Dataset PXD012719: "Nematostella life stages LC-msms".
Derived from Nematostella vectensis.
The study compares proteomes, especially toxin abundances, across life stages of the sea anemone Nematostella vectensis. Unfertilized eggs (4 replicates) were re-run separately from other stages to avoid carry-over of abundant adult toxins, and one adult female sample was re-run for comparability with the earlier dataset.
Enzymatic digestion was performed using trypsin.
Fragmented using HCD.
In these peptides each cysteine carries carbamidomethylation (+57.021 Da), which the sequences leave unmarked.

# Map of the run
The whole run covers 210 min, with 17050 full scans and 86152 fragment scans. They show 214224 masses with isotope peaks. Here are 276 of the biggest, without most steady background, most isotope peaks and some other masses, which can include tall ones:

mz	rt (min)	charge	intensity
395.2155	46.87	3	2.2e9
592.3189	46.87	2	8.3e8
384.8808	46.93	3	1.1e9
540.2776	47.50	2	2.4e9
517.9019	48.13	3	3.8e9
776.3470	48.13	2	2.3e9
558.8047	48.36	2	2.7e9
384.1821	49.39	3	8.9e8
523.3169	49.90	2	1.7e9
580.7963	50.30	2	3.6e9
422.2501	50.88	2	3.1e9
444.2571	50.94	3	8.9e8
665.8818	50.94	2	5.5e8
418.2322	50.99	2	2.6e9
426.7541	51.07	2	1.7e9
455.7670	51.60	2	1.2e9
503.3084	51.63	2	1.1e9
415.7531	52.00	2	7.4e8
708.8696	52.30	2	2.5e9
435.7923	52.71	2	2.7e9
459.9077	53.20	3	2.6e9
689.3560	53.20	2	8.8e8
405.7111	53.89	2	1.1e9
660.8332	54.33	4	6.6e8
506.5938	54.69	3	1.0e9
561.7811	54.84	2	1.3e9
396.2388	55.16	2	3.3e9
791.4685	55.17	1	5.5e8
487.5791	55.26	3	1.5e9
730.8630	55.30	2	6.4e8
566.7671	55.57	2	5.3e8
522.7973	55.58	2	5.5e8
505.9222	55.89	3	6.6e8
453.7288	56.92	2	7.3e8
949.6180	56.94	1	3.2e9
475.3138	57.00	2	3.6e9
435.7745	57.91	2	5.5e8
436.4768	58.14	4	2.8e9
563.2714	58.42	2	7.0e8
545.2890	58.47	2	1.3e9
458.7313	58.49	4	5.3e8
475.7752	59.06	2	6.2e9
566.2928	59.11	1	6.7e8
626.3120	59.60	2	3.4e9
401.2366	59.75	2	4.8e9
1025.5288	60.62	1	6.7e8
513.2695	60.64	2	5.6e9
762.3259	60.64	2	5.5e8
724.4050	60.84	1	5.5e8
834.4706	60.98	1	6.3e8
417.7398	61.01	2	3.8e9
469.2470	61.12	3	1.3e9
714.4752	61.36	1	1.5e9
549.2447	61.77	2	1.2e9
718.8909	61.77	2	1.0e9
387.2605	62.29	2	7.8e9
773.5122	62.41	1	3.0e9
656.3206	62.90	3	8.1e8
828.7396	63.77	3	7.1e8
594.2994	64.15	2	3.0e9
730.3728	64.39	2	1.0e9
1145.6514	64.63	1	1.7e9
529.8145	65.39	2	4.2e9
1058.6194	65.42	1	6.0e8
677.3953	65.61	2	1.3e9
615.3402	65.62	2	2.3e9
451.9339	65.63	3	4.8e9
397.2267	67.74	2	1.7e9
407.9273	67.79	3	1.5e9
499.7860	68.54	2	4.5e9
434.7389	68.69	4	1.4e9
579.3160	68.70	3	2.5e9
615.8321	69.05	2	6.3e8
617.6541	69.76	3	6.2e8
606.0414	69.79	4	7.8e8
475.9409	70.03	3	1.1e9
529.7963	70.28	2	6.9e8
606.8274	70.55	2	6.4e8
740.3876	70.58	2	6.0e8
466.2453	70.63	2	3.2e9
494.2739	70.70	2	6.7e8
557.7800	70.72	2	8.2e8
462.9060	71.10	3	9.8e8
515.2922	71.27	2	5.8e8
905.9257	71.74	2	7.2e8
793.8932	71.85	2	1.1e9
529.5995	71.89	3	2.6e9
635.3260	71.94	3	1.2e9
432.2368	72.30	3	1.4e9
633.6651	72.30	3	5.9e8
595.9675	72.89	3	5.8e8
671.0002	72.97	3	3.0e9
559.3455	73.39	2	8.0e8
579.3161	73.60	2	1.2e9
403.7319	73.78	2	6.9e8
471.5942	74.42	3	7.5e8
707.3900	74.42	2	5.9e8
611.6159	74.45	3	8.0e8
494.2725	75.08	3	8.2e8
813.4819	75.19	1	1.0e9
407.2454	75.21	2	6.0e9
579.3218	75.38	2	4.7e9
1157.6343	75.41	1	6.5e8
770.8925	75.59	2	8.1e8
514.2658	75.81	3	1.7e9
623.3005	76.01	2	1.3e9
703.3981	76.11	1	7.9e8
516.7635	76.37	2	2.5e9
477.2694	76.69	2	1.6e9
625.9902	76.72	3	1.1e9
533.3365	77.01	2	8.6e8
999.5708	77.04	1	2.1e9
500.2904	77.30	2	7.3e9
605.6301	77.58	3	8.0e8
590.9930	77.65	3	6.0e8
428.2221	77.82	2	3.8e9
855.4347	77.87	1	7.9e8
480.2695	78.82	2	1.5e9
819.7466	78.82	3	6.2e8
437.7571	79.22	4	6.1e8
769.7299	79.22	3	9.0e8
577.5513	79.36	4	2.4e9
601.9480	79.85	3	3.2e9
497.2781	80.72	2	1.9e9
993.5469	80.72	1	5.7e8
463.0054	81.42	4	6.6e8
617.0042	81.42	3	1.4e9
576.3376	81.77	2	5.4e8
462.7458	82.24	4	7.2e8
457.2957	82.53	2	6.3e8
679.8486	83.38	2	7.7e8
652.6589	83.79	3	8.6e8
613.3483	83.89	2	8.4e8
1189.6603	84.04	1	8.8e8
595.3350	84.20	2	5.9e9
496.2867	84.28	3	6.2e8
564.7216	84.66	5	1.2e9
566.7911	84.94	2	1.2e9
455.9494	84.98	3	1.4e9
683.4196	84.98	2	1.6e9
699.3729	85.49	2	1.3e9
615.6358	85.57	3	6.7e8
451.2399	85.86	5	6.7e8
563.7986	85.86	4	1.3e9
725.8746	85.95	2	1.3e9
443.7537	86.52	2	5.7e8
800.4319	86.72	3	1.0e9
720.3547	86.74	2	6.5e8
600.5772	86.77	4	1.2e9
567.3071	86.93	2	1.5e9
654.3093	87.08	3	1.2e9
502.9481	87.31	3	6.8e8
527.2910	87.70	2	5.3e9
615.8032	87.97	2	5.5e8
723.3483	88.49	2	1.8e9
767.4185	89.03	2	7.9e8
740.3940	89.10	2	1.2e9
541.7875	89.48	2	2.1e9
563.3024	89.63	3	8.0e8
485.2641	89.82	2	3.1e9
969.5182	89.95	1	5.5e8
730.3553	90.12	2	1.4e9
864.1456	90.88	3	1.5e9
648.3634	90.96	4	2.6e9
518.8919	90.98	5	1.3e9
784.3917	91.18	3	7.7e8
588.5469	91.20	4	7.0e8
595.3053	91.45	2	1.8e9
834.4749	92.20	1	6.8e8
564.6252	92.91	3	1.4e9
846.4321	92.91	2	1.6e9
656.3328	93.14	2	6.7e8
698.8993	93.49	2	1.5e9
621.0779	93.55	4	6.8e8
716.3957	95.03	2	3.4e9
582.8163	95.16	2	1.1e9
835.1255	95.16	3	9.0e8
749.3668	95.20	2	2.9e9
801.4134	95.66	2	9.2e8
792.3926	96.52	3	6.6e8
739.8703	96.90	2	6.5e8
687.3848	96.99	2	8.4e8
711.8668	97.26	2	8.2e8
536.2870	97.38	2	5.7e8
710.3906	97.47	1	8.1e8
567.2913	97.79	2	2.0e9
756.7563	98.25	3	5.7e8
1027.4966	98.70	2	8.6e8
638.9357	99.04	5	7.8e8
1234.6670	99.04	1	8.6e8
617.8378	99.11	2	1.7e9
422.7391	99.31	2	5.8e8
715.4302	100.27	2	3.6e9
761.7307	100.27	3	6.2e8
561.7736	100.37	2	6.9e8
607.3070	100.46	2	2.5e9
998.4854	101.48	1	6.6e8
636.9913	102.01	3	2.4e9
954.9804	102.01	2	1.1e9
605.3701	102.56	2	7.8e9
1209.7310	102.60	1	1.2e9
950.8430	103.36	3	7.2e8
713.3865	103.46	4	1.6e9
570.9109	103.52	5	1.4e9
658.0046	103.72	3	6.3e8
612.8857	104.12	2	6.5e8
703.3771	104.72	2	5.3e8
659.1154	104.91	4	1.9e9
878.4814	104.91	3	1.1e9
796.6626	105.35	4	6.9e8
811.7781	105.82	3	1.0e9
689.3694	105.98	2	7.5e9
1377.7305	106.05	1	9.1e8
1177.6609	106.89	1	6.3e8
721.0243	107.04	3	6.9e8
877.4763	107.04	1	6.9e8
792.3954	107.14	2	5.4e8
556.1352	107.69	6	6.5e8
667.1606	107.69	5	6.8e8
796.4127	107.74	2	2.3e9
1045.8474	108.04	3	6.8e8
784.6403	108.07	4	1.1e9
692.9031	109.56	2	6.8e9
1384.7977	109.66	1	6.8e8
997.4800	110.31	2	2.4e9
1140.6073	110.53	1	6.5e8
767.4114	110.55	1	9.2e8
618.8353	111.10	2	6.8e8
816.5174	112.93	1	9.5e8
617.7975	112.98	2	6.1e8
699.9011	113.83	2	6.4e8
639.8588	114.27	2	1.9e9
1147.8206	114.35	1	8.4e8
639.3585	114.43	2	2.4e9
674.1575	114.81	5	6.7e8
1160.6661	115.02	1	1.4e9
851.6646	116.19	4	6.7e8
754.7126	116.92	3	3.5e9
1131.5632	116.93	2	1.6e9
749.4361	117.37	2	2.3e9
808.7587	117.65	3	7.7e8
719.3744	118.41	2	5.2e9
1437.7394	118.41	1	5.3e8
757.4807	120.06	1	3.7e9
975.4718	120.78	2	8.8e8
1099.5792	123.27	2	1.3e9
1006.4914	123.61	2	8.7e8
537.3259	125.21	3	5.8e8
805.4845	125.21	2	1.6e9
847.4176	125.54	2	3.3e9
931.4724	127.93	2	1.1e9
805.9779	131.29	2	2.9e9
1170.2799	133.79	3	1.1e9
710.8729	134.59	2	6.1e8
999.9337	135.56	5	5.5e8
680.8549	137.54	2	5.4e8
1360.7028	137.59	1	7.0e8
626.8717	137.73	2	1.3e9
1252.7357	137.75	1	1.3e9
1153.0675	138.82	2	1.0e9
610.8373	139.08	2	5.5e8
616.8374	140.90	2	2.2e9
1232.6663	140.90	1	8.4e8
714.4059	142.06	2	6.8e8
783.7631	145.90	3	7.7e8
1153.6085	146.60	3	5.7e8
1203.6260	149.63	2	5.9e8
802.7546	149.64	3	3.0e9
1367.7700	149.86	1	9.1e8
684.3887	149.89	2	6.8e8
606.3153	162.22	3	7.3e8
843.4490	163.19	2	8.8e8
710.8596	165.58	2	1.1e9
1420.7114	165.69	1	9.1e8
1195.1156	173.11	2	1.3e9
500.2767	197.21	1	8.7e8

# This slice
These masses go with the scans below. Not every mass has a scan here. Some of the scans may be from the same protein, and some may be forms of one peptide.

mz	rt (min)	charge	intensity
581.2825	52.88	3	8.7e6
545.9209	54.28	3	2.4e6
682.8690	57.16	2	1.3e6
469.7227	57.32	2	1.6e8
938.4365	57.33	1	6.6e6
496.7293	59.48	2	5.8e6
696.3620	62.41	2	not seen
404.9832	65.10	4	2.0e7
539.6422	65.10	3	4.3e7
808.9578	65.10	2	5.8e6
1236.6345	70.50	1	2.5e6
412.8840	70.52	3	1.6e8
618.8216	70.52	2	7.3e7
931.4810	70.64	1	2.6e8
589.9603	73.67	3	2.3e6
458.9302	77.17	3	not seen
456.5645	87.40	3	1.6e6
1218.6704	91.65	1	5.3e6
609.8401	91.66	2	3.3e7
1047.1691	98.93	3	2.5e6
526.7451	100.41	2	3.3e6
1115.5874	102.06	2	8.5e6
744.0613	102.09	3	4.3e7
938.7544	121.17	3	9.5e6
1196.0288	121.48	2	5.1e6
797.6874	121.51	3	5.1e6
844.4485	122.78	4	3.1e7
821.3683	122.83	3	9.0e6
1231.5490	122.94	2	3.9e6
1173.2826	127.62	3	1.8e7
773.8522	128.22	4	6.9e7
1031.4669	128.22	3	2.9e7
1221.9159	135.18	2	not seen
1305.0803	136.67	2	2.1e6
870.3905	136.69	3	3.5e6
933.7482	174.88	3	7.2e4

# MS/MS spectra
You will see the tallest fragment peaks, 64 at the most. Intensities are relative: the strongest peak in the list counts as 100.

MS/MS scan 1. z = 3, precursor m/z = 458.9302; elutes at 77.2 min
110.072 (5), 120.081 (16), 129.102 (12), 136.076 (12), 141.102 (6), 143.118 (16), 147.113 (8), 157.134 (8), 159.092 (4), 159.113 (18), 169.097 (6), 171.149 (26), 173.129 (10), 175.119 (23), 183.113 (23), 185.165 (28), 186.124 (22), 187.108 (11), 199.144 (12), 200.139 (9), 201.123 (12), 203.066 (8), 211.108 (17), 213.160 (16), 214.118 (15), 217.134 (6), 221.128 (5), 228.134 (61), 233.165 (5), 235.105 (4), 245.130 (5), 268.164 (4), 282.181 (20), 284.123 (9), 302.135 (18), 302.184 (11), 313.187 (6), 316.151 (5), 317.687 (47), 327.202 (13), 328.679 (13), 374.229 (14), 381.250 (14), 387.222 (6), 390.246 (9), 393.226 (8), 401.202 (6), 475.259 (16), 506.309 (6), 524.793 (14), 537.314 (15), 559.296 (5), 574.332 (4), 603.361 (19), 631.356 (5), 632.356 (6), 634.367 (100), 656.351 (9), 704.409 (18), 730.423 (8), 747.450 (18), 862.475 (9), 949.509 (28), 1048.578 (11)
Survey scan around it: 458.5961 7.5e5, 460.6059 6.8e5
Match: LNVVSDIPFSKR
Certainty: very high, 99%
Fragment annotation:
634.367: y(5)
228.134: b(2)
317.687: y(5)(2+)
949.509: y(8)
171.149: internal VV-CO
175.119: y(1)
186.124: internal NV-CO
159.113: internal VS-CO
302.135: internal VSD
747.450: y(6)
211.108: b(2)-NH3
120.081: imm. F
475.259: y(8)(2+)
214.118: internal NV
537.314: y(4)
374.229: y(6)(2+)
524.793: y(9)(2+)
327.202: b(3)
199.144: internal VV
187.108: internal VS
1048.578: y(9)
284.123: internal VSD-H2O
200.139: a(2)
390.246: y(3)
862.475: y(7)
203.066: internal SD
730.423: y(6)-NH3
401.202: internal VVSD
217.134: internal PF-CO
169.097: internal VS-H2O
313.187: internal NVV
316.151: internal SDI
245.130: internal PF
574.332: y(10)(2+)

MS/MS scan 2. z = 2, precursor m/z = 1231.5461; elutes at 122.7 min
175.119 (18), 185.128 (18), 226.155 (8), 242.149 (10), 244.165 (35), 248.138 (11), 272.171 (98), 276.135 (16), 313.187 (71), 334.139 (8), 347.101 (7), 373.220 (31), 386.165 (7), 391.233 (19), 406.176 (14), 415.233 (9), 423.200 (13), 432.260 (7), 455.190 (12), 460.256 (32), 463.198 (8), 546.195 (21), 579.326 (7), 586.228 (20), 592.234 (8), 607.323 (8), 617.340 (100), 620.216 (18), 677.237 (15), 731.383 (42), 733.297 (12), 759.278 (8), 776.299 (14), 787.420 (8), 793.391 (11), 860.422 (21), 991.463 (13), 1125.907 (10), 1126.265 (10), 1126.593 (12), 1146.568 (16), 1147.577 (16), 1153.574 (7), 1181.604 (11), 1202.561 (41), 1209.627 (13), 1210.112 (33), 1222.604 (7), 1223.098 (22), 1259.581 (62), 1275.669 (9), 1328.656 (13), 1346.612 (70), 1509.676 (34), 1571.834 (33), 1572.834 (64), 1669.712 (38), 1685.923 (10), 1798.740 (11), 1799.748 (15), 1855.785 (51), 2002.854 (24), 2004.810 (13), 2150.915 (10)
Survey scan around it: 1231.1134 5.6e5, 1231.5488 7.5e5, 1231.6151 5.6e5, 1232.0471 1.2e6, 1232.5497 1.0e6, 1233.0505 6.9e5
Match: AIQFFGECYSGPNMENPFTPR
Certainty: very high, 99%
Fragment annotation:
617.340: y(5)
272.171: y(2)
313.187: b(3)
1346.612: y(12)
1259.581: y(11)
1855.785: y(16)
731.383: y(6)
1202.561: y(10)
1669.712: y(14)
1509.676: y(13)
460.256: b(4)
373.220: y(3)
2002.854: y(17)
860.422: y(7)
586.228: internal PNMEN
175.119: y(1)
185.128: b(2)
276.135: internal QF
1799.748: y(15)+i
991.463: y(8)
423.200: internal QFF
248.138: internal QF-CO
1798.740: y(15)
793.391: b(7)
242.149: internal IQ
334.139: internal FGE
607.323: b(5)
432.260: a(4)
579.326: a(5)
347.101: internal GEC

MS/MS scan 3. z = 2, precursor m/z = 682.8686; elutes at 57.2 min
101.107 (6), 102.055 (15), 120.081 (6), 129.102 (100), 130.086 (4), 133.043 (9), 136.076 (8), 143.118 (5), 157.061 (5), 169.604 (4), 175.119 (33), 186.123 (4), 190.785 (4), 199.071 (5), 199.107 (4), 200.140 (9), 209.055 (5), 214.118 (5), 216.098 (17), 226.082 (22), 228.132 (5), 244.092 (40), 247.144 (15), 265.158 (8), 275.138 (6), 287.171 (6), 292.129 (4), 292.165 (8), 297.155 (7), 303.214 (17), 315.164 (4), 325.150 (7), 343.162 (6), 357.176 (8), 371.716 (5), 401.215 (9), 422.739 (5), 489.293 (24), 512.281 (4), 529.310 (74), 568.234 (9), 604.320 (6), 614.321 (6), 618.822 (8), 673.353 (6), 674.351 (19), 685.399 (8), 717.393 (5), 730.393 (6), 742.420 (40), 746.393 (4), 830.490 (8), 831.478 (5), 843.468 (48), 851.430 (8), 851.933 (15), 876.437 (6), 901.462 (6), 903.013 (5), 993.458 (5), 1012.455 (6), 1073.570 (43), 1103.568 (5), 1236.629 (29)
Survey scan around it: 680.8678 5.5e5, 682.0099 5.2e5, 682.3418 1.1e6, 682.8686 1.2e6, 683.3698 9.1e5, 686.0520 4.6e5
Match: KYGGELIDWKR
Certainty: very high, 99%
Fragment annotation:
1073.570: y(9)
244.092: internal GGE
175.119: y(1)
1236.629: y(10)
489.293: y(3)
226.082: internal GGE-H2O
674.351: parent-NH3(2+)
303.214: y(2)
102.055: imm. E
136.076: imm. Y
357.176: internal GGEL
292.165: b(2)
830.490: y(6)
618.822: y(10)(2+)
604.320: y(4)
101.107: a(1)
275.138: b(2)-NH3
876.437: b(8)
717.393: y(5)

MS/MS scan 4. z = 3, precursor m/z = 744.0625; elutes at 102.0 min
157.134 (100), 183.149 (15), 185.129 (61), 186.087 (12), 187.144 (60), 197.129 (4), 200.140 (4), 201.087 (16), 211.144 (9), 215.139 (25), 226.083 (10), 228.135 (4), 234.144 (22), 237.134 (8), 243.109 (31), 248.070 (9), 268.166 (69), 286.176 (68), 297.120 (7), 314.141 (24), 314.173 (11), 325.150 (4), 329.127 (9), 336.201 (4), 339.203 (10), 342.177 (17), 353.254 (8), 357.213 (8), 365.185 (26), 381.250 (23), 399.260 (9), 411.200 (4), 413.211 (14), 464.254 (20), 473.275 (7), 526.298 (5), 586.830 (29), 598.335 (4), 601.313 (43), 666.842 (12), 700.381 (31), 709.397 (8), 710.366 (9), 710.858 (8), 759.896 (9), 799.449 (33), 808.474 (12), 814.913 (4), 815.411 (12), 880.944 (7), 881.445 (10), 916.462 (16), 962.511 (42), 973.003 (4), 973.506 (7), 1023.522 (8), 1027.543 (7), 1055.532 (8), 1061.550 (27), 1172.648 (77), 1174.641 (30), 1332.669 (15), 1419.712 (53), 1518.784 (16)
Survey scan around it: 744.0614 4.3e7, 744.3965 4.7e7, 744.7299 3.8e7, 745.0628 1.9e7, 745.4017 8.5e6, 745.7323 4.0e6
Match: AITIANQVSCPLYVVHVMSK
Certainty: very high, 99%
Fragment annotation:
157.134: a(2)
1172.648: y(10)
268.166: b(3)-H2O
286.176: b(3)
185.129: b(2)
187.144: internal IT-CO
1419.712: y(12)
601.313: y(5)
962.511: y(8)
799.449: y(7)
243.109: internal NQ
700.381: y(6)
586.830: y(10)(2+)
365.185: y(3)
215.139: internal IT
381.250: b(4)-H2O
234.144: y(2)
464.254: y(4)
342.177: y(6)-NH3(2+)
1518.784: y(13)
916.462: y(16)(2+)
1332.669: y(11)
183.149: internal PL-CO
413.211: internal ANQV
815.411: y(14)-NH3(2+)
666.842: y(11)(2+)
186.087: internal AN
881.445: y(15)(2+)+i
211.144: internal PL
710.366: y(12)(2+)
248.070: internal SC
399.260: b(4)
759.896: y(13)(2+)
1023.522: y(18)(2+)
237.134: internal VH
473.275: internal PLYV
880.944: y(15)(2+)
973.506: y(17)(2+)+i
336.201: internal VVH
200.140: internal QV-CO
973.003: y(17)(2+)
197.129: internal IT-H2O
228.135: internal QV
814.913: y(14)-H2O(2+)

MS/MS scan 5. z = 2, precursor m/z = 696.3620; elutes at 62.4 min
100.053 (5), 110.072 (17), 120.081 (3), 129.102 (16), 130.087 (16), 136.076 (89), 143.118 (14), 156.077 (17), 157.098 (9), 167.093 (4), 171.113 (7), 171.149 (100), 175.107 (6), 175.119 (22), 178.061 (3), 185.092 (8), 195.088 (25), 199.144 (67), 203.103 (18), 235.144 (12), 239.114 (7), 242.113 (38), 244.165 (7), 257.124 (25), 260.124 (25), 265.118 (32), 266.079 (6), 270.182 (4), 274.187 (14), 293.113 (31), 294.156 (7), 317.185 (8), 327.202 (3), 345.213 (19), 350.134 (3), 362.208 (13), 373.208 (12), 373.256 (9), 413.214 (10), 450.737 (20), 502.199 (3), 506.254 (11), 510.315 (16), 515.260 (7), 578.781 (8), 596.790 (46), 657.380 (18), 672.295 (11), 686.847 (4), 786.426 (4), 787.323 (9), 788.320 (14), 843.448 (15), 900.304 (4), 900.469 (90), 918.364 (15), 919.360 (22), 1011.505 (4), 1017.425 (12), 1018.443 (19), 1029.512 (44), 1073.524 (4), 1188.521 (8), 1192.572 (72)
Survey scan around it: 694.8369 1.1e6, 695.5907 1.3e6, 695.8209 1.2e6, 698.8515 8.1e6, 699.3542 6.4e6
Match: VVYEGGEFHVVR isolated at M+1
Certainty: very high, 99%
Fragment annotation:
171.149: a(2)
900.469: y(8)
136.076: imm. Y
1192.572: y(10)
199.144: b(2)
596.790: y(10)(2+)
1029.512: y(9)
265.118: internal YE-CO
293.113: internal YE
175.119: y(1)
450.737: y(8)(2+)
657.380: y(5)
110.072: imm. H
510.315: y(4)
843.448: y(7)
274.187: y(2)
362.208: b(3)
506.254: y(9)-H2O(2+)
373.256: y(3)
515.260: y(9)(2+)
1011.505: y(9)-H2O
686.847: parent-H2O(2+)
786.426: y(6)
120.081: imm. F
350.134: internal YEG

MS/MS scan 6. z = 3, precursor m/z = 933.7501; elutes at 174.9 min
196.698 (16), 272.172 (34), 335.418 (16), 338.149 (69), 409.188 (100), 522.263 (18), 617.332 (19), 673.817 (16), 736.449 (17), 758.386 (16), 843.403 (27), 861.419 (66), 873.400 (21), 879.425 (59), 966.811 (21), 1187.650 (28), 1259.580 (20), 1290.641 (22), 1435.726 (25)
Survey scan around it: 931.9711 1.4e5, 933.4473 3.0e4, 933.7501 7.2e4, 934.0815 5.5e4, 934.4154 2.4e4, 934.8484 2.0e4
Match: (carb)-FFAIQFFGECYSGPNMENPFTPR
Certainty: low, 40%
Fragment annotation:
409.188: b(3)
338.149: b(2)
272.172: y(2)
843.403: y(7)-NH3
1259.580: y(11)
617.332: y(5)
522.263: b(4)
673.817: y(12)(2+)

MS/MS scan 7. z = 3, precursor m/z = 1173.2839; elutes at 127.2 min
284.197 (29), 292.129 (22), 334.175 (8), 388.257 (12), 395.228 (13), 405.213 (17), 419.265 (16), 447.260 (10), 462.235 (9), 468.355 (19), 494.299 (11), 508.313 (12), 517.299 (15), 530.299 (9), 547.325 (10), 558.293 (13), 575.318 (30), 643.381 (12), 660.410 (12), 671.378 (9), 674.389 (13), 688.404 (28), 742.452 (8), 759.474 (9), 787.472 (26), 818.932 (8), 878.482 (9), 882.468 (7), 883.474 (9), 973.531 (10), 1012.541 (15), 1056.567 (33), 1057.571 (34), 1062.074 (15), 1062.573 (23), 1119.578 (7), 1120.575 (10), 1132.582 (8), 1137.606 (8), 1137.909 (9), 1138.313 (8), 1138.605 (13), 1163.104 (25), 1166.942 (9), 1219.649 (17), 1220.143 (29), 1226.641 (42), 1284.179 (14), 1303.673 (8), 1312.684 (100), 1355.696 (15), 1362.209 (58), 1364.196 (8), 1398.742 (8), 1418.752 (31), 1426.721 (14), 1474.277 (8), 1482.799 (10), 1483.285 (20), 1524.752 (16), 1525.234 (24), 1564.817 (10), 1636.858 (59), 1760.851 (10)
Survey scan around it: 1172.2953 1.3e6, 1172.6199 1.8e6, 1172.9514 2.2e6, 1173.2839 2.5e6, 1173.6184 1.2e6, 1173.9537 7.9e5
Match: MWLERYPEAFVENPLIANELSTLLLPM(ox)RR
Certainty: low, 60%
Fragment annotation:
575.318: y(4)
688.404: y(5)
508.313: y(8)(2+)
671.378: y(5)-NH3

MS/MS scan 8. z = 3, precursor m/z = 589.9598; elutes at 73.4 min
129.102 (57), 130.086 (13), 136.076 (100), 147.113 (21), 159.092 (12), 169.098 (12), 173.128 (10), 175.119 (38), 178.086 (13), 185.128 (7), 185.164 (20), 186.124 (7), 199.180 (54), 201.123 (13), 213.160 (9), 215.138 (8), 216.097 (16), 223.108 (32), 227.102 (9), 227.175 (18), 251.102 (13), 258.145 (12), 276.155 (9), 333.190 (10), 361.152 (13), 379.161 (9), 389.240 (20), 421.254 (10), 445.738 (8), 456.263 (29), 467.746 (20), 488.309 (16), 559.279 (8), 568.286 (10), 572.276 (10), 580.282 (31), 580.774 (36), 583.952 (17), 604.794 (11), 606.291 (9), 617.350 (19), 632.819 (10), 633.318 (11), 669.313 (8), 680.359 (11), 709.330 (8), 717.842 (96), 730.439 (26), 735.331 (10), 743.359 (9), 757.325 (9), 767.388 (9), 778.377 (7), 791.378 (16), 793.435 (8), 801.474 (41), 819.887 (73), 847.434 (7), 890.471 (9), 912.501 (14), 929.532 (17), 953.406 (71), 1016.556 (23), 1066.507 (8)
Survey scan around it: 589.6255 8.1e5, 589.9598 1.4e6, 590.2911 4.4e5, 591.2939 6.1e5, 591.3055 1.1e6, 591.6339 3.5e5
Match: KGFPEMLFQDRNER isolated at M+1
Certainty: high, 90%
Fragment annotation:
717.842: y(11)(2+)
819.887: y(13)(2+)
175.119: y(1)
583.952: parent-NH3(3+)
791.378: y(12)(2+)
169.098: b(2)-NH3
604.794: y(9)(2+)
333.190: b(3)
669.313: y(10)(2+)
709.330: y(11)-NH3(2+)
559.279: b(5)
186.124: b(2)

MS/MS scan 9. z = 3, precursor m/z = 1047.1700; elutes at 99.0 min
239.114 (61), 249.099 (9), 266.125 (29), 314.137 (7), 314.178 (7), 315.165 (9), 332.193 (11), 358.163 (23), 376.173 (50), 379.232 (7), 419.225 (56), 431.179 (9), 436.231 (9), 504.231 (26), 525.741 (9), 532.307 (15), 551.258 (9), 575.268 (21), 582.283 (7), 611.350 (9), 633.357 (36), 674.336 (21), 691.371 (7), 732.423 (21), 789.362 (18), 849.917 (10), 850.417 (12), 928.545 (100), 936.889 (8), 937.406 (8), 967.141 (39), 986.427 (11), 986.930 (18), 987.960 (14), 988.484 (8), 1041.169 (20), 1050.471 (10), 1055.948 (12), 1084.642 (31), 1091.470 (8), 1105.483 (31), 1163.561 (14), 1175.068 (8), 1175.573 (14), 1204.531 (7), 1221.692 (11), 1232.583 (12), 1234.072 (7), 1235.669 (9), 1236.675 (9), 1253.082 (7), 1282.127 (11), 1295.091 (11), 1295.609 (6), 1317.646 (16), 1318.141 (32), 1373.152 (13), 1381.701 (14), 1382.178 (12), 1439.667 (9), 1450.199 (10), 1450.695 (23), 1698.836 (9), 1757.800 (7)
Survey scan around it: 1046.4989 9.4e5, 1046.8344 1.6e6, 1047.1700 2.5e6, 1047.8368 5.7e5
Match: THHQAVDFNIFEGMECHGVPVVTISQGK isolated at M+2
Certainty: very high, 99%
Fragment annotation:
928.545: y(9)
239.114: b(2)
419.225: y(4)
376.173: b(3)
633.357: y(6)
1318.141: y(24)(2+)+i
1084.642: y(11)
1105.483: b(19)(2+)
266.125: internal HQ
504.231: b(4)
1450.695: y(26)(2+)+i
358.163: b(3)-H2O
732.423: y(7)
674.336: b(6)
575.268: b(5)
789.362: b(7)
1317.646: y(24)(2+)
532.307: y(5)
1163.561: b(10)
1175.573: y(21)(2+)+i
1373.152: y(25)-NH3(2+)
850.417: y(16)(2+)+i
1232.583: y(22)(2+)
1055.948: b(18)(2+)
332.193: y(3)
1221.692: y(12)
1295.091: b(23)-NH3(2+)
1282.127: y(23)(2+)
1050.471: b(9)
849.917: y(16)(2+)
1450.199: y(26)(2+)
315.165: y(3)-NH3
436.231: internal HQAV
525.741: b(9)(2+)
1439.667: b(12)
1698.836: y(16)
611.350: y(12)(2+)
1175.068: y(21)(2+)
1253.082: b(22)(2+)
691.371: y(13)(2+)
582.283: b(10)(2+)

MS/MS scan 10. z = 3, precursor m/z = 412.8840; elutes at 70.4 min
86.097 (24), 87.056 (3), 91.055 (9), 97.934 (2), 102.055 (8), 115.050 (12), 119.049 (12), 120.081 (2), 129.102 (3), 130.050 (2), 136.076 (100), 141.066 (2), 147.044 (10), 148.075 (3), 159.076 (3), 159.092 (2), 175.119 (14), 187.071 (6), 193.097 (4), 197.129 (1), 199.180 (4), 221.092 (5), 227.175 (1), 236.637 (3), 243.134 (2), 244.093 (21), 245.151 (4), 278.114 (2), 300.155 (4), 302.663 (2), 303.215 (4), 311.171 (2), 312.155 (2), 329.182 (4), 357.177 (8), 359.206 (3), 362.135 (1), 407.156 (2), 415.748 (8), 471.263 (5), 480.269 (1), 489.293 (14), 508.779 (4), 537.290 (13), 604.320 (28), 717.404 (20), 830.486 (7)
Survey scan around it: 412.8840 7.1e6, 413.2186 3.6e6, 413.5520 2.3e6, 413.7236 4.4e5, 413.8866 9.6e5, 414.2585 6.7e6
Compared with scan 3, the neutral mass is about 128.09 Da lighter. The peaks in common include that scan's y(1), y(2), y(3), y(4), y(5) and y(6).
Match: YGGELIDWKR
Certainty: very high, 99%
Fragment annotation:
136.076: imm. Y
604.320: y(4)
86.097: imm. L/I
244.093: internal GGE
717.404: y(5)
489.293: y(3)
175.119: y(1)
537.290: y(9)(2+)
115.050: internal GG
102.055: imm. E
357.177: internal GGEL
415.748: y(6)(2+)
830.486: y(6)
187.071: internal GE
471.263: y(7)-H2O(2+)
221.092: b(2)
303.215: y(2)
300.155: internal GEL
199.180: internal LI-CO
193.097: a(2)
245.151: y(3)(2+)
508.779: y(8)(2+)
359.206: y(5)(2+)
236.637: y(3)-NH3(2+)
159.076: internal GE-CO
87.056: internal GG-CO
243.134: internal EL
159.092: imm. W
302.663: y(4)(2+)
407.156: b(4)
278.114: b(3)
480.269: y(7)(2+)
227.175: internal LI

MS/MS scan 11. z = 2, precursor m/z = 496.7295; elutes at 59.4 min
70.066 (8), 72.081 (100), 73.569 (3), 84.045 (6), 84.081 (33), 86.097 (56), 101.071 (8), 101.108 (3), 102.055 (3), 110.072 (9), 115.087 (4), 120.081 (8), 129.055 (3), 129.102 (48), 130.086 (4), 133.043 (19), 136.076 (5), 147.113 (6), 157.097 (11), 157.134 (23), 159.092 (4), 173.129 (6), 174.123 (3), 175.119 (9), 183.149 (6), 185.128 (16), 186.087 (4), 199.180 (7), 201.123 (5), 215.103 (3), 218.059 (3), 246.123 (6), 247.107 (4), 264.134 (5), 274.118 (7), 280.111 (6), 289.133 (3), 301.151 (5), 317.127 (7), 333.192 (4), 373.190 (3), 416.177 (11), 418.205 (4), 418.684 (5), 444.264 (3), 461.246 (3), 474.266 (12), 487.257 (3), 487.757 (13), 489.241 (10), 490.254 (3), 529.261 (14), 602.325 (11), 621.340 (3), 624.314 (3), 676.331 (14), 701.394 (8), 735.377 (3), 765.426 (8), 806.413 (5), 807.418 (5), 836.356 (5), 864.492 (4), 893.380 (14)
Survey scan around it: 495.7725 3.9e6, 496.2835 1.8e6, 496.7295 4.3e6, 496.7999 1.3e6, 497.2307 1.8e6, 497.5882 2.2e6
Match: VGCFLDN(-nh3)GK
Certainty: moderate, 70%
Fragment annotation:
72.081: imm. V
86.097: imm. L/I
129.102: a(2)
84.081: imm. K-NH3
133.043: imm. C(cam)
529.261: y(5)
676.331: y(6)
893.380: y(8)
416.177: y(4)
157.097: b(2)
120.081: imm. F
317.127: b(3)
147.113: y(1)
301.151: y(3)
418.684: y(7)(2+)
836.356: y(7)
130.086: y(1)-NH3
218.059: internal GC
289.133: a(3)
101.108: imm. K

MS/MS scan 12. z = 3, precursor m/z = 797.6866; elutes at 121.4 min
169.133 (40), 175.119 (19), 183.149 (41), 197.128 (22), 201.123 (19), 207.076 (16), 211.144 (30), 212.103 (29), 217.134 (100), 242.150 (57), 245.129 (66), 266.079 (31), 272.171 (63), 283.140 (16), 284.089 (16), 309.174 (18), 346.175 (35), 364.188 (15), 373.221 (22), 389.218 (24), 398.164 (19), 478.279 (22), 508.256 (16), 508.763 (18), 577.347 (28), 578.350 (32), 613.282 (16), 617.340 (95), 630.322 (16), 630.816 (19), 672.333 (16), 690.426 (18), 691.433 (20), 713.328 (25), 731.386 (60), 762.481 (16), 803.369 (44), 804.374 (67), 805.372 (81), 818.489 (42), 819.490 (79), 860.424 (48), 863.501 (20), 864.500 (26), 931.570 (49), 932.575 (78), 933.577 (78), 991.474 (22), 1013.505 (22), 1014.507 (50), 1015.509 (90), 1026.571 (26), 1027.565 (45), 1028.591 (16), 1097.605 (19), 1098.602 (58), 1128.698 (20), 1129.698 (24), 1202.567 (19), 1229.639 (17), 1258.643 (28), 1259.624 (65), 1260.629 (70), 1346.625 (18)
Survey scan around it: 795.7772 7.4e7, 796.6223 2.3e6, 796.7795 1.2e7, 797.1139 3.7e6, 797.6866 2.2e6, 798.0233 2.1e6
Relative to scan 2, this peptide measures about 71.04 Da lighter. The peaks in common include scan 2's y(2), y(3), y(5), y(6), y(7), y(8), y(10) and y(12). Moved by the same mass: that scan's b(3) to 242.150 (b(2) here), b(4) to 389.218 (b(3) here).
Match: IQFFGECYSGPNMENPFTPR
Certainty: very high, 99%
Fragment annotation:
617.340: y(5)
272.171: y(2)
731.386: y(6)
242.150: b(2)
860.424: y(7)
389.218: b(3)
991.474: y(8)
373.221: y(3)
1202.567: y(10)
175.119: y(1)
1346.625: y(12)
309.174: y(5)(2+)

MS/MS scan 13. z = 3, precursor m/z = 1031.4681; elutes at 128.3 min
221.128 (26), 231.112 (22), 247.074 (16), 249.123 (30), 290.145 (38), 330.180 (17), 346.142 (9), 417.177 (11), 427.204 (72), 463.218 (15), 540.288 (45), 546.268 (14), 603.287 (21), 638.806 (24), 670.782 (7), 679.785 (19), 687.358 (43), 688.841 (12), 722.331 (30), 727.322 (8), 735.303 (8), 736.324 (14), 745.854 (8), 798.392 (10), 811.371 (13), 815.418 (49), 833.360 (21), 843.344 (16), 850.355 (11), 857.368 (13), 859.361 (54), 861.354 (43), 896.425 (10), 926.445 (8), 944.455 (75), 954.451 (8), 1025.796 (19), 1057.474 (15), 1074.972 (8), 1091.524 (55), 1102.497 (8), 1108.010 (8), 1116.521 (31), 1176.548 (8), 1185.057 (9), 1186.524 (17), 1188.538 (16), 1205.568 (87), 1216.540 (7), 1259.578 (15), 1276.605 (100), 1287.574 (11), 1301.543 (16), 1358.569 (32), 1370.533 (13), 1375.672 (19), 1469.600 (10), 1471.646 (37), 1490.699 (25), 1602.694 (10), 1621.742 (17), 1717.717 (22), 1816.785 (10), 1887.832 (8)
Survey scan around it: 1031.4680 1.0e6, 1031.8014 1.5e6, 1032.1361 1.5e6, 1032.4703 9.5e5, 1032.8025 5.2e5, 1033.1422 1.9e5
Match: FTVDCTHPVEDGIMDVANFEQFLHDR
Certainty: very high, 99%
Fragment annotation:
1276.605: y(10)
1205.568: y(9)
944.455: y(7)
427.204: y(3)
1091.524: y(8)
859.361: b(15)(2+)
815.418: y(6)
540.288: y(4)
687.358: y(5)
861.354: b(7)
290.145: y(2)
1471.646: b(13)
1358.569: b(12)
1116.521: y(19)(2+)
249.123: b(2)
221.128: a(2)
1490.699: y(12)
638.806: y(10)(2+)
1717.717: b(15)
231.112: b(2)-H2O
833.360: a(7)
603.287: y(9)(2+)
1375.672: y(11)
1025.796: parent-NH3(3+)
679.785: b(12)(2+)
1621.742: y(13)
330.180: b(3)-H2O
1186.524: b(10)
1301.543: b(11)
1188.538: y(9)-NH3
843.344: b(7)-H2O
247.074: internal MD
1259.578: y(10)-NH3
1057.474: b(9)
463.218: b(4)
736.324: b(13)(2+)
546.268: y(8)(2+)
811.371: y(13)(2+)
850.355: b(15)-H2O(2+)
417.177: internal DGIM
1602.694: b(14)
798.392: y(6)-NH3
1816.785: b(16)
896.425: y(15)(2+)
346.142: internal MDV
1185.057: y(20)(2+)
727.322: b(13)-H2O(2+)
1074.972: b(19)(2+)
1176.548: y(20)-NH3(2+)
1887.832: b(17)
926.445: y(7)-H2O
1108.010: y(19)-NH3(2+)
745.854: y(12)(2+)
670.782: b(12)-H2O(2+)

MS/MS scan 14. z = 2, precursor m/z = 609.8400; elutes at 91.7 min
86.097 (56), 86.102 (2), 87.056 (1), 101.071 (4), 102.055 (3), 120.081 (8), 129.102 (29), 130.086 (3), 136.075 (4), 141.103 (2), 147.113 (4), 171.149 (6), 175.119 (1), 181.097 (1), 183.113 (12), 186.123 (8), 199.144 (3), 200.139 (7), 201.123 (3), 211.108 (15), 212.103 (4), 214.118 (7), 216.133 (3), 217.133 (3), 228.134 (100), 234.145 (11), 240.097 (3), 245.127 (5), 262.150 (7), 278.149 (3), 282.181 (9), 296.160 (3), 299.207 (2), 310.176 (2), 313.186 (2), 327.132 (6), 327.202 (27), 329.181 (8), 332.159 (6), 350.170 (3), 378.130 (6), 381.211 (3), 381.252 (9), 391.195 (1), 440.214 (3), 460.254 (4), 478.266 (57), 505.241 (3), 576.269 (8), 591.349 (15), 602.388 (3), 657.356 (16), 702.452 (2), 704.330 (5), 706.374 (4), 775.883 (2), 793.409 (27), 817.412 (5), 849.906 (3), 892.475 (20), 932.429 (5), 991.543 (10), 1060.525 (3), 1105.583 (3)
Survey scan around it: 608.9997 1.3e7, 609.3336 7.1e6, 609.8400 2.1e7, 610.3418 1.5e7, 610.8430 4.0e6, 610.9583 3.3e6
Compared with scan 1, this peptide measures about 156.10 Da lighter. Shared peaks include that scan's b(2) and b(3). Shifted by that mass: that scan's y(3) to 234.145 (y(2) here), y(4) to 381.211 (y(3) here), y(5) to 478.266 (y(4) here), y(6) to 591.349 (y(5) here), y(7) to 706.374 (y(6) here).
Match: LNVVSDIPFSK
Certainty: very high, 99%
Fragment annotation:
228.134: b(2)
478.266: y(4)
86.097: imm. L/I
129.102: y(1)-H2O
793.409: y(7)
327.202: b(3)
892.475: y(8)
591.349: y(5)
211.108: b(2)-NH3
234.145: y(2)
991.543: y(9)
120.081: imm. F
186.123: internal NV-CO
200.139: a(2)
214.118: internal NV
171.149: internal VV-CO
332.159: internal PFS
245.127: internal PF
147.113: y(1)
460.254: y(4)-H2O
706.374: y(6)
130.086: y(1)-NH3
199.144: internal VV
381.211: y(3)
216.133: y(2)-H2O
1105.583: y(10)
217.133: internal PF-CO
299.207: a(3)
313.186: internal NVV
310.176: b(3)-NH3
87.056: imm. N

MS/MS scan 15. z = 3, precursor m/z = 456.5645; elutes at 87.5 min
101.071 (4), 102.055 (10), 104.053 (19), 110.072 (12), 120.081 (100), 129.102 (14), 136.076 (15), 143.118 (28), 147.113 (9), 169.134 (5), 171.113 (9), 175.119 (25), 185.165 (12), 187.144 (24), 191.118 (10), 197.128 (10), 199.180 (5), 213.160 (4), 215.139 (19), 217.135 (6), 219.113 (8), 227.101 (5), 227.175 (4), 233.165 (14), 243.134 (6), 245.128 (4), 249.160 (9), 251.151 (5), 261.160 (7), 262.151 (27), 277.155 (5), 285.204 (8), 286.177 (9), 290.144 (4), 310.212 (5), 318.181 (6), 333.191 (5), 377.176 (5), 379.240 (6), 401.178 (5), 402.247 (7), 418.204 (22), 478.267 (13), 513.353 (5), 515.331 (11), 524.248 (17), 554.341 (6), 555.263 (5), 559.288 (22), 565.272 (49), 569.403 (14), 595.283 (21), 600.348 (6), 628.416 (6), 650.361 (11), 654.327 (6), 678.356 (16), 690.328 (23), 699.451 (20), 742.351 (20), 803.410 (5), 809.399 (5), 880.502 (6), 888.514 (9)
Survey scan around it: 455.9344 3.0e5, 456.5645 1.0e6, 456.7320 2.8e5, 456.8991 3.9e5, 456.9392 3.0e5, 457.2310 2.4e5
Match: KGFPEMLFQDR
Certainty: very high, 99%
Fragment annotation:
120.081: imm. F
565.272: y(4)
175.119: y(1)
690.328: b(6)
418.204: y(3)
559.288: b(5)
104.053: imm. M
678.356: y(5)
102.055: imm. E
809.399: y(6)
333.191: b(3)
803.410: b(7)
401.178: y(3)-NH3
101.071: imm. Q
290.144: y(2)
Apparently also in the isolation window: TLAIIGLGR, 2+, precursor 457.30. Ions: b(2) 215.139, b(3) 286.177, y(4) 402.247, y(5) 515.331, y(6) 628.416, y(7) 699.451

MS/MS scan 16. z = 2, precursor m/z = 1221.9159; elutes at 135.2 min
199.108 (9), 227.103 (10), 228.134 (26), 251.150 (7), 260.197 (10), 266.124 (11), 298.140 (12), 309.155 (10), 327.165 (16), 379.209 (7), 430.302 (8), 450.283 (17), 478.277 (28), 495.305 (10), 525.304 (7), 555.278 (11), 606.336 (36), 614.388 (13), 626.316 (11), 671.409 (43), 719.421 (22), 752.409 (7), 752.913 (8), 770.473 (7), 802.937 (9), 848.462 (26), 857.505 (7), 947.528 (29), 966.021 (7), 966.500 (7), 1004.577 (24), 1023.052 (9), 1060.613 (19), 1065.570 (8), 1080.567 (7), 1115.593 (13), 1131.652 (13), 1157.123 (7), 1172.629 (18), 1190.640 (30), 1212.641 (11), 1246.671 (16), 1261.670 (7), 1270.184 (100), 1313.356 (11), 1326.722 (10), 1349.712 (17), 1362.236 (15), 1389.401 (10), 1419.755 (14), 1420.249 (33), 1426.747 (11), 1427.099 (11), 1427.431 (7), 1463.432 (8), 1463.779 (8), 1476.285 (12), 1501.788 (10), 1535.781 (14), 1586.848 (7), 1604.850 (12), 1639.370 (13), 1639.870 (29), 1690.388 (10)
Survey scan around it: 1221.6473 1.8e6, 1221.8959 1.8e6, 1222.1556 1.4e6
Match: no reliable match

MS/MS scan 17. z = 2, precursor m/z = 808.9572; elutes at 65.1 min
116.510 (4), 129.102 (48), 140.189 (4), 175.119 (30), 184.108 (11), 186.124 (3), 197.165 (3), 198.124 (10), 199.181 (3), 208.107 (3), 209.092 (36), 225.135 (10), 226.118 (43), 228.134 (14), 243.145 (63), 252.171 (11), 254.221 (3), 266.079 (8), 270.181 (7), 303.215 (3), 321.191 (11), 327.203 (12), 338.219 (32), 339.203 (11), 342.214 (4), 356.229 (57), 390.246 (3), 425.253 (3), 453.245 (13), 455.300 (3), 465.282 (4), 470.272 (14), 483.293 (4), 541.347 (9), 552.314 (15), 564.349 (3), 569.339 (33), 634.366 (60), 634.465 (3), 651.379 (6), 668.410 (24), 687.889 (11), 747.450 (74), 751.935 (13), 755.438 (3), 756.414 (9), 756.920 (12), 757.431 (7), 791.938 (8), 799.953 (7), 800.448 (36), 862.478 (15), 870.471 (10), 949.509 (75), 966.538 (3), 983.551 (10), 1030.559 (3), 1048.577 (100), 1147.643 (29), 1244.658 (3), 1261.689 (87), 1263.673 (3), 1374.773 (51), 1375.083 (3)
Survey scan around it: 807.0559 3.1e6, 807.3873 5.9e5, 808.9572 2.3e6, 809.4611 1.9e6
Compared with scan 1, the neutral mass is about 242.13 Da heavier. Shared peaks include scan 1's y(1), y(3), y(5), y(6), y(7), y(8) and y(9). Shifted by that mass: that scan's b(2) to 470.272 (b(4) here), b(3) to 569.339 (b(5) here).
Match: NKLNVVSDIPFSKR
Certainty: very high, 99%
Fragment annotation:
1048.577: y(9)
1261.689: y(11)
949.509: y(8)
747.450: y(6)
243.145: b(2)
634.366: y(5)
356.229: b(3)
1374.773: y(12)
226.118: b(2)-NH3
800.448: parent-NH3(2+)
569.339: b(5)
338.219: b(3)-H2O
175.119: y(1)
1147.643: y(10)
668.410: b(6)
862.478: y(7)
552.314: b(5)-NH3
470.272: b(4)
228.134: internal LN
751.935: y(13)(2+)
453.245: b(4)-NH3
327.203: internal LNV
687.889: y(12)(2+)
339.203: b(3)-NH3
225.135: b(2)-H2O
870.471: b(8)
983.551: b(9)
541.347: a(5)
799.953: parent-H2O(2+)
651.379: b(6)-NH3
755.438: b(7)
1244.658: y(11)-NH3
390.246: y(3)
455.300: internal KLNV
303.215: y(2)
1030.559: y(9)-H2O

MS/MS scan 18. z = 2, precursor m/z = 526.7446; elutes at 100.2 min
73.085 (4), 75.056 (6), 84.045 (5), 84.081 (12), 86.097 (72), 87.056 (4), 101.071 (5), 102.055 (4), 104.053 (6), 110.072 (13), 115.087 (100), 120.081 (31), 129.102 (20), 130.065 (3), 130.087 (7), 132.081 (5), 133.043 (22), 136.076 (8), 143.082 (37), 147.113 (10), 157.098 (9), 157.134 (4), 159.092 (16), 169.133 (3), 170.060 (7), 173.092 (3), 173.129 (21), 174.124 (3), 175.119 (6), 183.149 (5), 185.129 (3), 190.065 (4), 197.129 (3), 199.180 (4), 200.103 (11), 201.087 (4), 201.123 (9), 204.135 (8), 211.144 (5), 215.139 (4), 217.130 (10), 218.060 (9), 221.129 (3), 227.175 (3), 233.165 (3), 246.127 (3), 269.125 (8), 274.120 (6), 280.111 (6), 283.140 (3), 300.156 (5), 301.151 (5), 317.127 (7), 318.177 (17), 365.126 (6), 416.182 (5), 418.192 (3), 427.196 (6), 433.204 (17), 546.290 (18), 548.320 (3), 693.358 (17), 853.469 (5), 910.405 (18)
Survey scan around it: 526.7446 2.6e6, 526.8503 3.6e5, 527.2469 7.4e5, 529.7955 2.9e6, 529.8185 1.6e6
Match: (carb)-VGCFLDNGK
Certainty: high, 85%
Fragment annotation:
115.087: a(1)
86.097: imm. L/I
143.082: b(1)
120.081: imm. F
133.043: imm. C(cam)
129.102: y(1)-H2O
910.405: y(8)
546.290: y(5)
433.204: y(4)
318.177: y(3)
693.358: y(6)
84.081: imm. K-NH3
200.103: b(2)
147.113: y(1)
218.060: internal GC
204.135: y(2)
130.087: y(1)-NH3
427.196: y(7)(2+)
365.126: internal GCF
301.151: y(3)-NH3
416.182: y(4)-NH3
87.056: imm. N
190.065: internal GC-CO
418.192: y(7)-H2O(2+)

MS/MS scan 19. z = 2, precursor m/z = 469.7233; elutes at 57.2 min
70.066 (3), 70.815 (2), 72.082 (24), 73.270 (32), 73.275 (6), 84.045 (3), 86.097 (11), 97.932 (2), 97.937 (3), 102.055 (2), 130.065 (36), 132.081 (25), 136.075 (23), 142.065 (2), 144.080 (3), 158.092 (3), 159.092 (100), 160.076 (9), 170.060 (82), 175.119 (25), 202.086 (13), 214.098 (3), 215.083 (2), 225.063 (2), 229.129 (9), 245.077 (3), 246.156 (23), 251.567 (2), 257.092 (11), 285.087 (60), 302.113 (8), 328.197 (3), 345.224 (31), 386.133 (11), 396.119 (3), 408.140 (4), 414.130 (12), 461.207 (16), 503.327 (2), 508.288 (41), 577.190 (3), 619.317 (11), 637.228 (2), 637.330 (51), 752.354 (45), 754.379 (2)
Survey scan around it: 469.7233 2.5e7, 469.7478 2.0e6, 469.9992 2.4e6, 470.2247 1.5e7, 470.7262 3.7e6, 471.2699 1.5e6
Match: WDEYVAR
Certainty: very high, 99%
Fragment annotation:
159.092: imm. W
637.330: y(5)
752.354: y(6)
508.288: y(4)
345.224: y(3)
175.119: y(1)
72.082: imm. V
136.075: imm. Y
246.156: y(2)
461.207: parent-NH3(2+)
619.317: y(5)-H2O
229.129: y(2)-NH3
302.113: b(2)
408.140: internal DEY
84.045: imm. E-H2O
245.077: internal DE
158.092: y(1)-NH3
328.197: y(3)-NH3
102.055: imm. E

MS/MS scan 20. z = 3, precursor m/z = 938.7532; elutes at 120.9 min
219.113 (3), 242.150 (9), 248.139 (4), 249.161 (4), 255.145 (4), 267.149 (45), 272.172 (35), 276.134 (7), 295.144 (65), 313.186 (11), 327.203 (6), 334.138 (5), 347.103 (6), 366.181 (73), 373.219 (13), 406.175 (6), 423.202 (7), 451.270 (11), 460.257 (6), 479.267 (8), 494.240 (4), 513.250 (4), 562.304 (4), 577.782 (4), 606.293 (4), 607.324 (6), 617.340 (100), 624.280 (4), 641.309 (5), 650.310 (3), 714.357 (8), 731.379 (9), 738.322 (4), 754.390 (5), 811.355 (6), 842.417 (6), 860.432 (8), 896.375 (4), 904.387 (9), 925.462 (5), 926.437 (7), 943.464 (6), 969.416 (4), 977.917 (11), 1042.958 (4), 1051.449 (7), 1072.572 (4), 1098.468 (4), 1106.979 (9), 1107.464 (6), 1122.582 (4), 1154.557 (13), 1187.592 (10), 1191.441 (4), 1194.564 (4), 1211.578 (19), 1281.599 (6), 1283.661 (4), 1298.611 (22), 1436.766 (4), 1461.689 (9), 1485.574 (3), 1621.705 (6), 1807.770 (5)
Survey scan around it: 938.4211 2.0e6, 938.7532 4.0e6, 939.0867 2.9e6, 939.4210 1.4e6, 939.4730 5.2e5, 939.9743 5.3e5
Match: no confident match

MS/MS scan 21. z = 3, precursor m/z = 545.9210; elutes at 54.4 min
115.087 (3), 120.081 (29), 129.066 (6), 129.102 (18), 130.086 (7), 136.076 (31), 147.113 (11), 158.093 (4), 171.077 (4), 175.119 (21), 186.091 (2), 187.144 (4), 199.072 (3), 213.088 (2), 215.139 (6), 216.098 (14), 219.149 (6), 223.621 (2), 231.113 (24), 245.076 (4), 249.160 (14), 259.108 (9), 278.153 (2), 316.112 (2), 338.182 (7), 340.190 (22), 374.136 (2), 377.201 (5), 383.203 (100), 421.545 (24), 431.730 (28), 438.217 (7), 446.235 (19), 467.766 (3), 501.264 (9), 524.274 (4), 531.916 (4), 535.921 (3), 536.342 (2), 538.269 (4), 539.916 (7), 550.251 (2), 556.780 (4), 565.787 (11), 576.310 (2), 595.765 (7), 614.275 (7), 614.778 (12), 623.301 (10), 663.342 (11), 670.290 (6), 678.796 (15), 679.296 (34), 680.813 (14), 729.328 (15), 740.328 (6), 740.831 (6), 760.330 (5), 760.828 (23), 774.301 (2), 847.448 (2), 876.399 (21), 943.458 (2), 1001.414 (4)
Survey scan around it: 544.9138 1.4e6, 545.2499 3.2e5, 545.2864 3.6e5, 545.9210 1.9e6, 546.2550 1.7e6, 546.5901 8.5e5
Match: (pyro)-QFDDERPYRPSSR
Certainty: very high, 98%
Fragment annotation:
383.203: y(6)(2+)
679.296: b(11)-NH3(2+)
136.076: imm. Y
120.081: imm. F
431.730: y(7)(2+)
231.113: a(2)
421.545: y(10)(3+)
175.119: y(1)
446.235: y(4)
678.796: b(11)-H2O(2+)
680.813: y(11)-NH3(2+)
565.787: y(9)-NH3(2+)
623.301: y(10)-NH3(2+)
501.264: y(8)-NH3(2+)
259.108: b(2)
539.916: parent-H2O(3+)
595.765: b(9)(2+)
245.076: internal DE
158.093: y(1)-NH3
374.136: b(3)
774.301: b(6)
223.621: y(4)(2+)

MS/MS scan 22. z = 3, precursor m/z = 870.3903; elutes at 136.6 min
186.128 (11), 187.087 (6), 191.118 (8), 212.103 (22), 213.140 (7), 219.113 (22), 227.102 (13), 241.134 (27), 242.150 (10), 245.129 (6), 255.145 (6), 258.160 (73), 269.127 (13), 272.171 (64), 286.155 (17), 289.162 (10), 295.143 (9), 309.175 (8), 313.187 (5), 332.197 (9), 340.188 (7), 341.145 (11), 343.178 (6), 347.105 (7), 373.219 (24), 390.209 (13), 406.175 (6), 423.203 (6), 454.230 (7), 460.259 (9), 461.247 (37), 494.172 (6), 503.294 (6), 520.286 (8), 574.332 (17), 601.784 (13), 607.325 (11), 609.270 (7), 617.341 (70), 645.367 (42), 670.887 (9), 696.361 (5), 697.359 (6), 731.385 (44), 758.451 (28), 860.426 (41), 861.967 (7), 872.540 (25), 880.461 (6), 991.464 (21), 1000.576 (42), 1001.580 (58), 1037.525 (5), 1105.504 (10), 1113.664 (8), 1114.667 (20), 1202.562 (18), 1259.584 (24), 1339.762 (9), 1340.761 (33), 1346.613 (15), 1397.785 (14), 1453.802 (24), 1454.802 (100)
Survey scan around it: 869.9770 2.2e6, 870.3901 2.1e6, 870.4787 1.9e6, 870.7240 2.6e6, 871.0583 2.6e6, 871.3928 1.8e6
Against scan 2, this peptide measures about 147.07 Da heavier. Recurring here: scan 2's y(3), y(5), y(6), y(7), y(8), y(10), y(11) and y(12). Shifted by that mass: that scan's b(2) to 332.197 (b(3) here), b(3) to 460.259 (b(4) here), b(4) to 607.325 (b(5) here).
Match: FAIQFFGECYSGPNMENPFTPR
Certainty: very high, 99%
Fragment annotation:
617.341: y(5)
272.171: y(2)
731.385: y(6)
860.426: y(7)
373.219: y(3)
1259.584: y(11)
219.113: b(2)
991.464: y(8)
1202.562: y(10)
1346.613: y(12)
601.784: y(10)(2+)
269.127: internal GPN
607.325: b(5)
341.145: internal ENP
1105.504: y(9)
332.197: b(3)
460.259: b(4)
191.118: a(2)
309.175: y(5)(2+)
520.286: y(4)
347.105: internal GEC
255.145: y(2)-NH3
423.203: internal QFF
494.172: internal FGEC
313.187: internal AIQ

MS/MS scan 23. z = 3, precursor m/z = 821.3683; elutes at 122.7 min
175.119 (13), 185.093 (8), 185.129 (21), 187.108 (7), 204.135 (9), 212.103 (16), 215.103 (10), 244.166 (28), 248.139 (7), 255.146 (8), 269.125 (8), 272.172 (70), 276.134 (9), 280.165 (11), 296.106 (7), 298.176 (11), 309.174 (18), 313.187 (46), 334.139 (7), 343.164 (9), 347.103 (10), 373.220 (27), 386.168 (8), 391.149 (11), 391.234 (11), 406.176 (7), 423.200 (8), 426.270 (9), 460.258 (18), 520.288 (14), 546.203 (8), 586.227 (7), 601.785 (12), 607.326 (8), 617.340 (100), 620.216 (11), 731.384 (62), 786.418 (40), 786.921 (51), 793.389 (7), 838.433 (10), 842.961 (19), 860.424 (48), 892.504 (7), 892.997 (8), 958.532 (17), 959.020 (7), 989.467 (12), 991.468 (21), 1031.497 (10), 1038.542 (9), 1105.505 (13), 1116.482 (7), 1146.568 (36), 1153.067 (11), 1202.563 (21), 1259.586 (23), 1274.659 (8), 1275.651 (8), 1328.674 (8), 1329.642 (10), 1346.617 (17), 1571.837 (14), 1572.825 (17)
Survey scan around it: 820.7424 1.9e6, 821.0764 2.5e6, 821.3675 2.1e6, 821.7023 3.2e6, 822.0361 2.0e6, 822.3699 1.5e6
The same neutral mass as scan 2, in a different charge state and at about the same time. Recurring here: that scan's y(3), y(5), y(6), y(7), y(8), y(10), y(11) and y(12).
Match: AIQFFGECYSGPNMENPFTPR
Certainty: very high, 99%
Fragment annotation:
617.340: y(5)
272.172: y(2)
731.384: y(6)
860.424: y(7)
313.187: b(3)
373.220: y(3)
1259.586: y(11)
991.468: y(8)
185.129: b(2)
1202.563: y(10)
460.258: b(4)
309.174: y(5)(2+)
1346.617: y(12)
212.103: internal PN
520.288: y(4)
175.119: y(1)
1105.505: y(9)
601.785: y(10)(2+)
347.103: internal GEC
276.134: internal QF
607.326: b(5)
423.200: internal QFF
255.146: y(2)-NH3
269.125: internal GPN
334.139: internal FGE
1116.482: b(9)
586.227: internal PNMEN
248.139: internal QF-CO
793.389: b(7)

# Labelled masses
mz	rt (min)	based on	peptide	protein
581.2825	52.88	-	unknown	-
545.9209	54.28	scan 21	(pyro)-QFDDERPYRPSSR	dihydropyrimidinase (A7RPQ7)
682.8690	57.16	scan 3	KYGGELIDWKR	Lysozyme (A7S5E7)
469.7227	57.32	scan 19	WDEYVAR	Lysozyme (A7S5E7)
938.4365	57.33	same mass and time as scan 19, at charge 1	WDEYVAR	Lysozyme (A7S5E7)
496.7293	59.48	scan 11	VGCFLDN(-nh3)GK (uncertain)	Lysozyme (A7S5E7), if the peptide is right
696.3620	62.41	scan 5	VVYEGGEFHVVR isolated at M+1	dihydropyrimidinase (A7RPQ7)
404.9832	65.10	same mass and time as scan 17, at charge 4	NKLNVVSDIPFSKR	Large ribosomal subunit protein eL22 (A7SNH4)
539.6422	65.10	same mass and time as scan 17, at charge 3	NKLNVVSDIPFSKR	Large ribosomal subunit protein eL22 (A7SNH4)
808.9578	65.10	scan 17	NKLNVVSDIPFSKR	Large ribosomal subunit protein eL22 (A7SNH4)
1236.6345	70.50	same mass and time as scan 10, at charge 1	YGGELIDWKR	Lysozyme (A7S5E7)
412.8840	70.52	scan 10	YGGELIDWKR	Lysozyme (A7S5E7)
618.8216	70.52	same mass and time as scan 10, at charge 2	YGGELIDWKR	Lysozyme (A7S5E7)
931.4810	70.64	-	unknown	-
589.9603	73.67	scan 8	KGFPEMLFQDRNER isolated at M+1	Lysozyme (A7S5E7)
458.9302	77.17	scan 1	LNVVSDIPFSKR	Large ribosomal subunit protein eL22 (A7SNH4)
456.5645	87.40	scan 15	KGFPEMLFQDR	Lysozyme (A7S5E7)
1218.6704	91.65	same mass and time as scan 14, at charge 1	LNVVSDIPFSK	Large ribosomal subunit protein eL22 (A7SNH4)
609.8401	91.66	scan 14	LNVVSDIPFSK	Large ribosomal subunit protein eL22 (A7SNH4)
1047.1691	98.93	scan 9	THHQAVDFNIFEGMECHGVPVVTISQGK isolated at M+2	dihydropyrimidinase (A7RPQ7)
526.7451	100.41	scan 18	(carb)-VGCFLDNGK	Lysozyme (A7S5E7)
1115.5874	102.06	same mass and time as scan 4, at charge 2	AITIANQVSCPLYVVHVMSK	dihydropyrimidinase (A7RPQ7)
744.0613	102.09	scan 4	AITIANQVSCPLYVVHVMSK	dihydropyrimidinase (A7RPQ7)
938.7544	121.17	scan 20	unknown	-
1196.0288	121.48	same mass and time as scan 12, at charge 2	IQFFGECYSGPNMENPFTPR	Lysozyme (A7S5E7)
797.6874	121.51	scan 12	IQFFGECYSGPNMENPFTPR	Lysozyme (A7S5E7)
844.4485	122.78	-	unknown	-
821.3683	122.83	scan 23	AIQFFGECYSGPNMENPFTPR	Lysozyme (A7S5E7)
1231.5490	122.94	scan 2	AIQFFGECYSGPNMENPFTPR	Lysozyme (A7S5E7)
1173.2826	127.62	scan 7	MWLERYPEAFVENPLIANELSTLLLPM(ox)RR (uncertain)	-
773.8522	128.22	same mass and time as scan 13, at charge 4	FTVDCTHPVEDGIMDVANFEQFLHDR	Large ribosomal subunit protein eL22 (A7SNH4)
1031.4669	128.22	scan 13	FTVDCTHPVEDGIMDVANFEQFLHDR	Large ribosomal subunit protein eL22 (A7SNH4)
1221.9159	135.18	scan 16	unknown	-
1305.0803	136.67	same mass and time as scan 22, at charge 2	FAIQFFGECYSGPNMENPFTPR	Lysozyme (A7S5E7)
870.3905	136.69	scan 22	FAIQFFGECYSGPNMENPFTPR	Lysozyme (A7S5E7)
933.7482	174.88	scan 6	(carb)-FFAIQFFGECYSGPNMENPFTPR (only a guess)	Lysozyme (A7S5E7), if the peptide is right

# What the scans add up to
- Scans 1, 13, 14 and 17: 4 peptides of Large ribosomal subunit protein eL22 (NEMVEDRAFT_v1g124889, A7SNH4). These scans cover residues 9-34 and 55-68 of its 117 residues.
- Scans 2, 3, 8, 10, 12, 15, 18, 19, 22 and 23: 9 peptides of Lysozyme (NEMVEDRAFT_v1g242983, A7S5E7). These scans cover residues 54-62, 64-77, 80-97 and 114-135 of its 187 residues. Scans 6 and 11 may belong here too.
- Scans 4, 5, 9 and 21: 4 peptides of dihydropyrimidinase (NEMVEDRAFT_v1g161336, A7RPQ7). These scans cover residues 233-252, 418-457 and 542-554 of its 569 residues.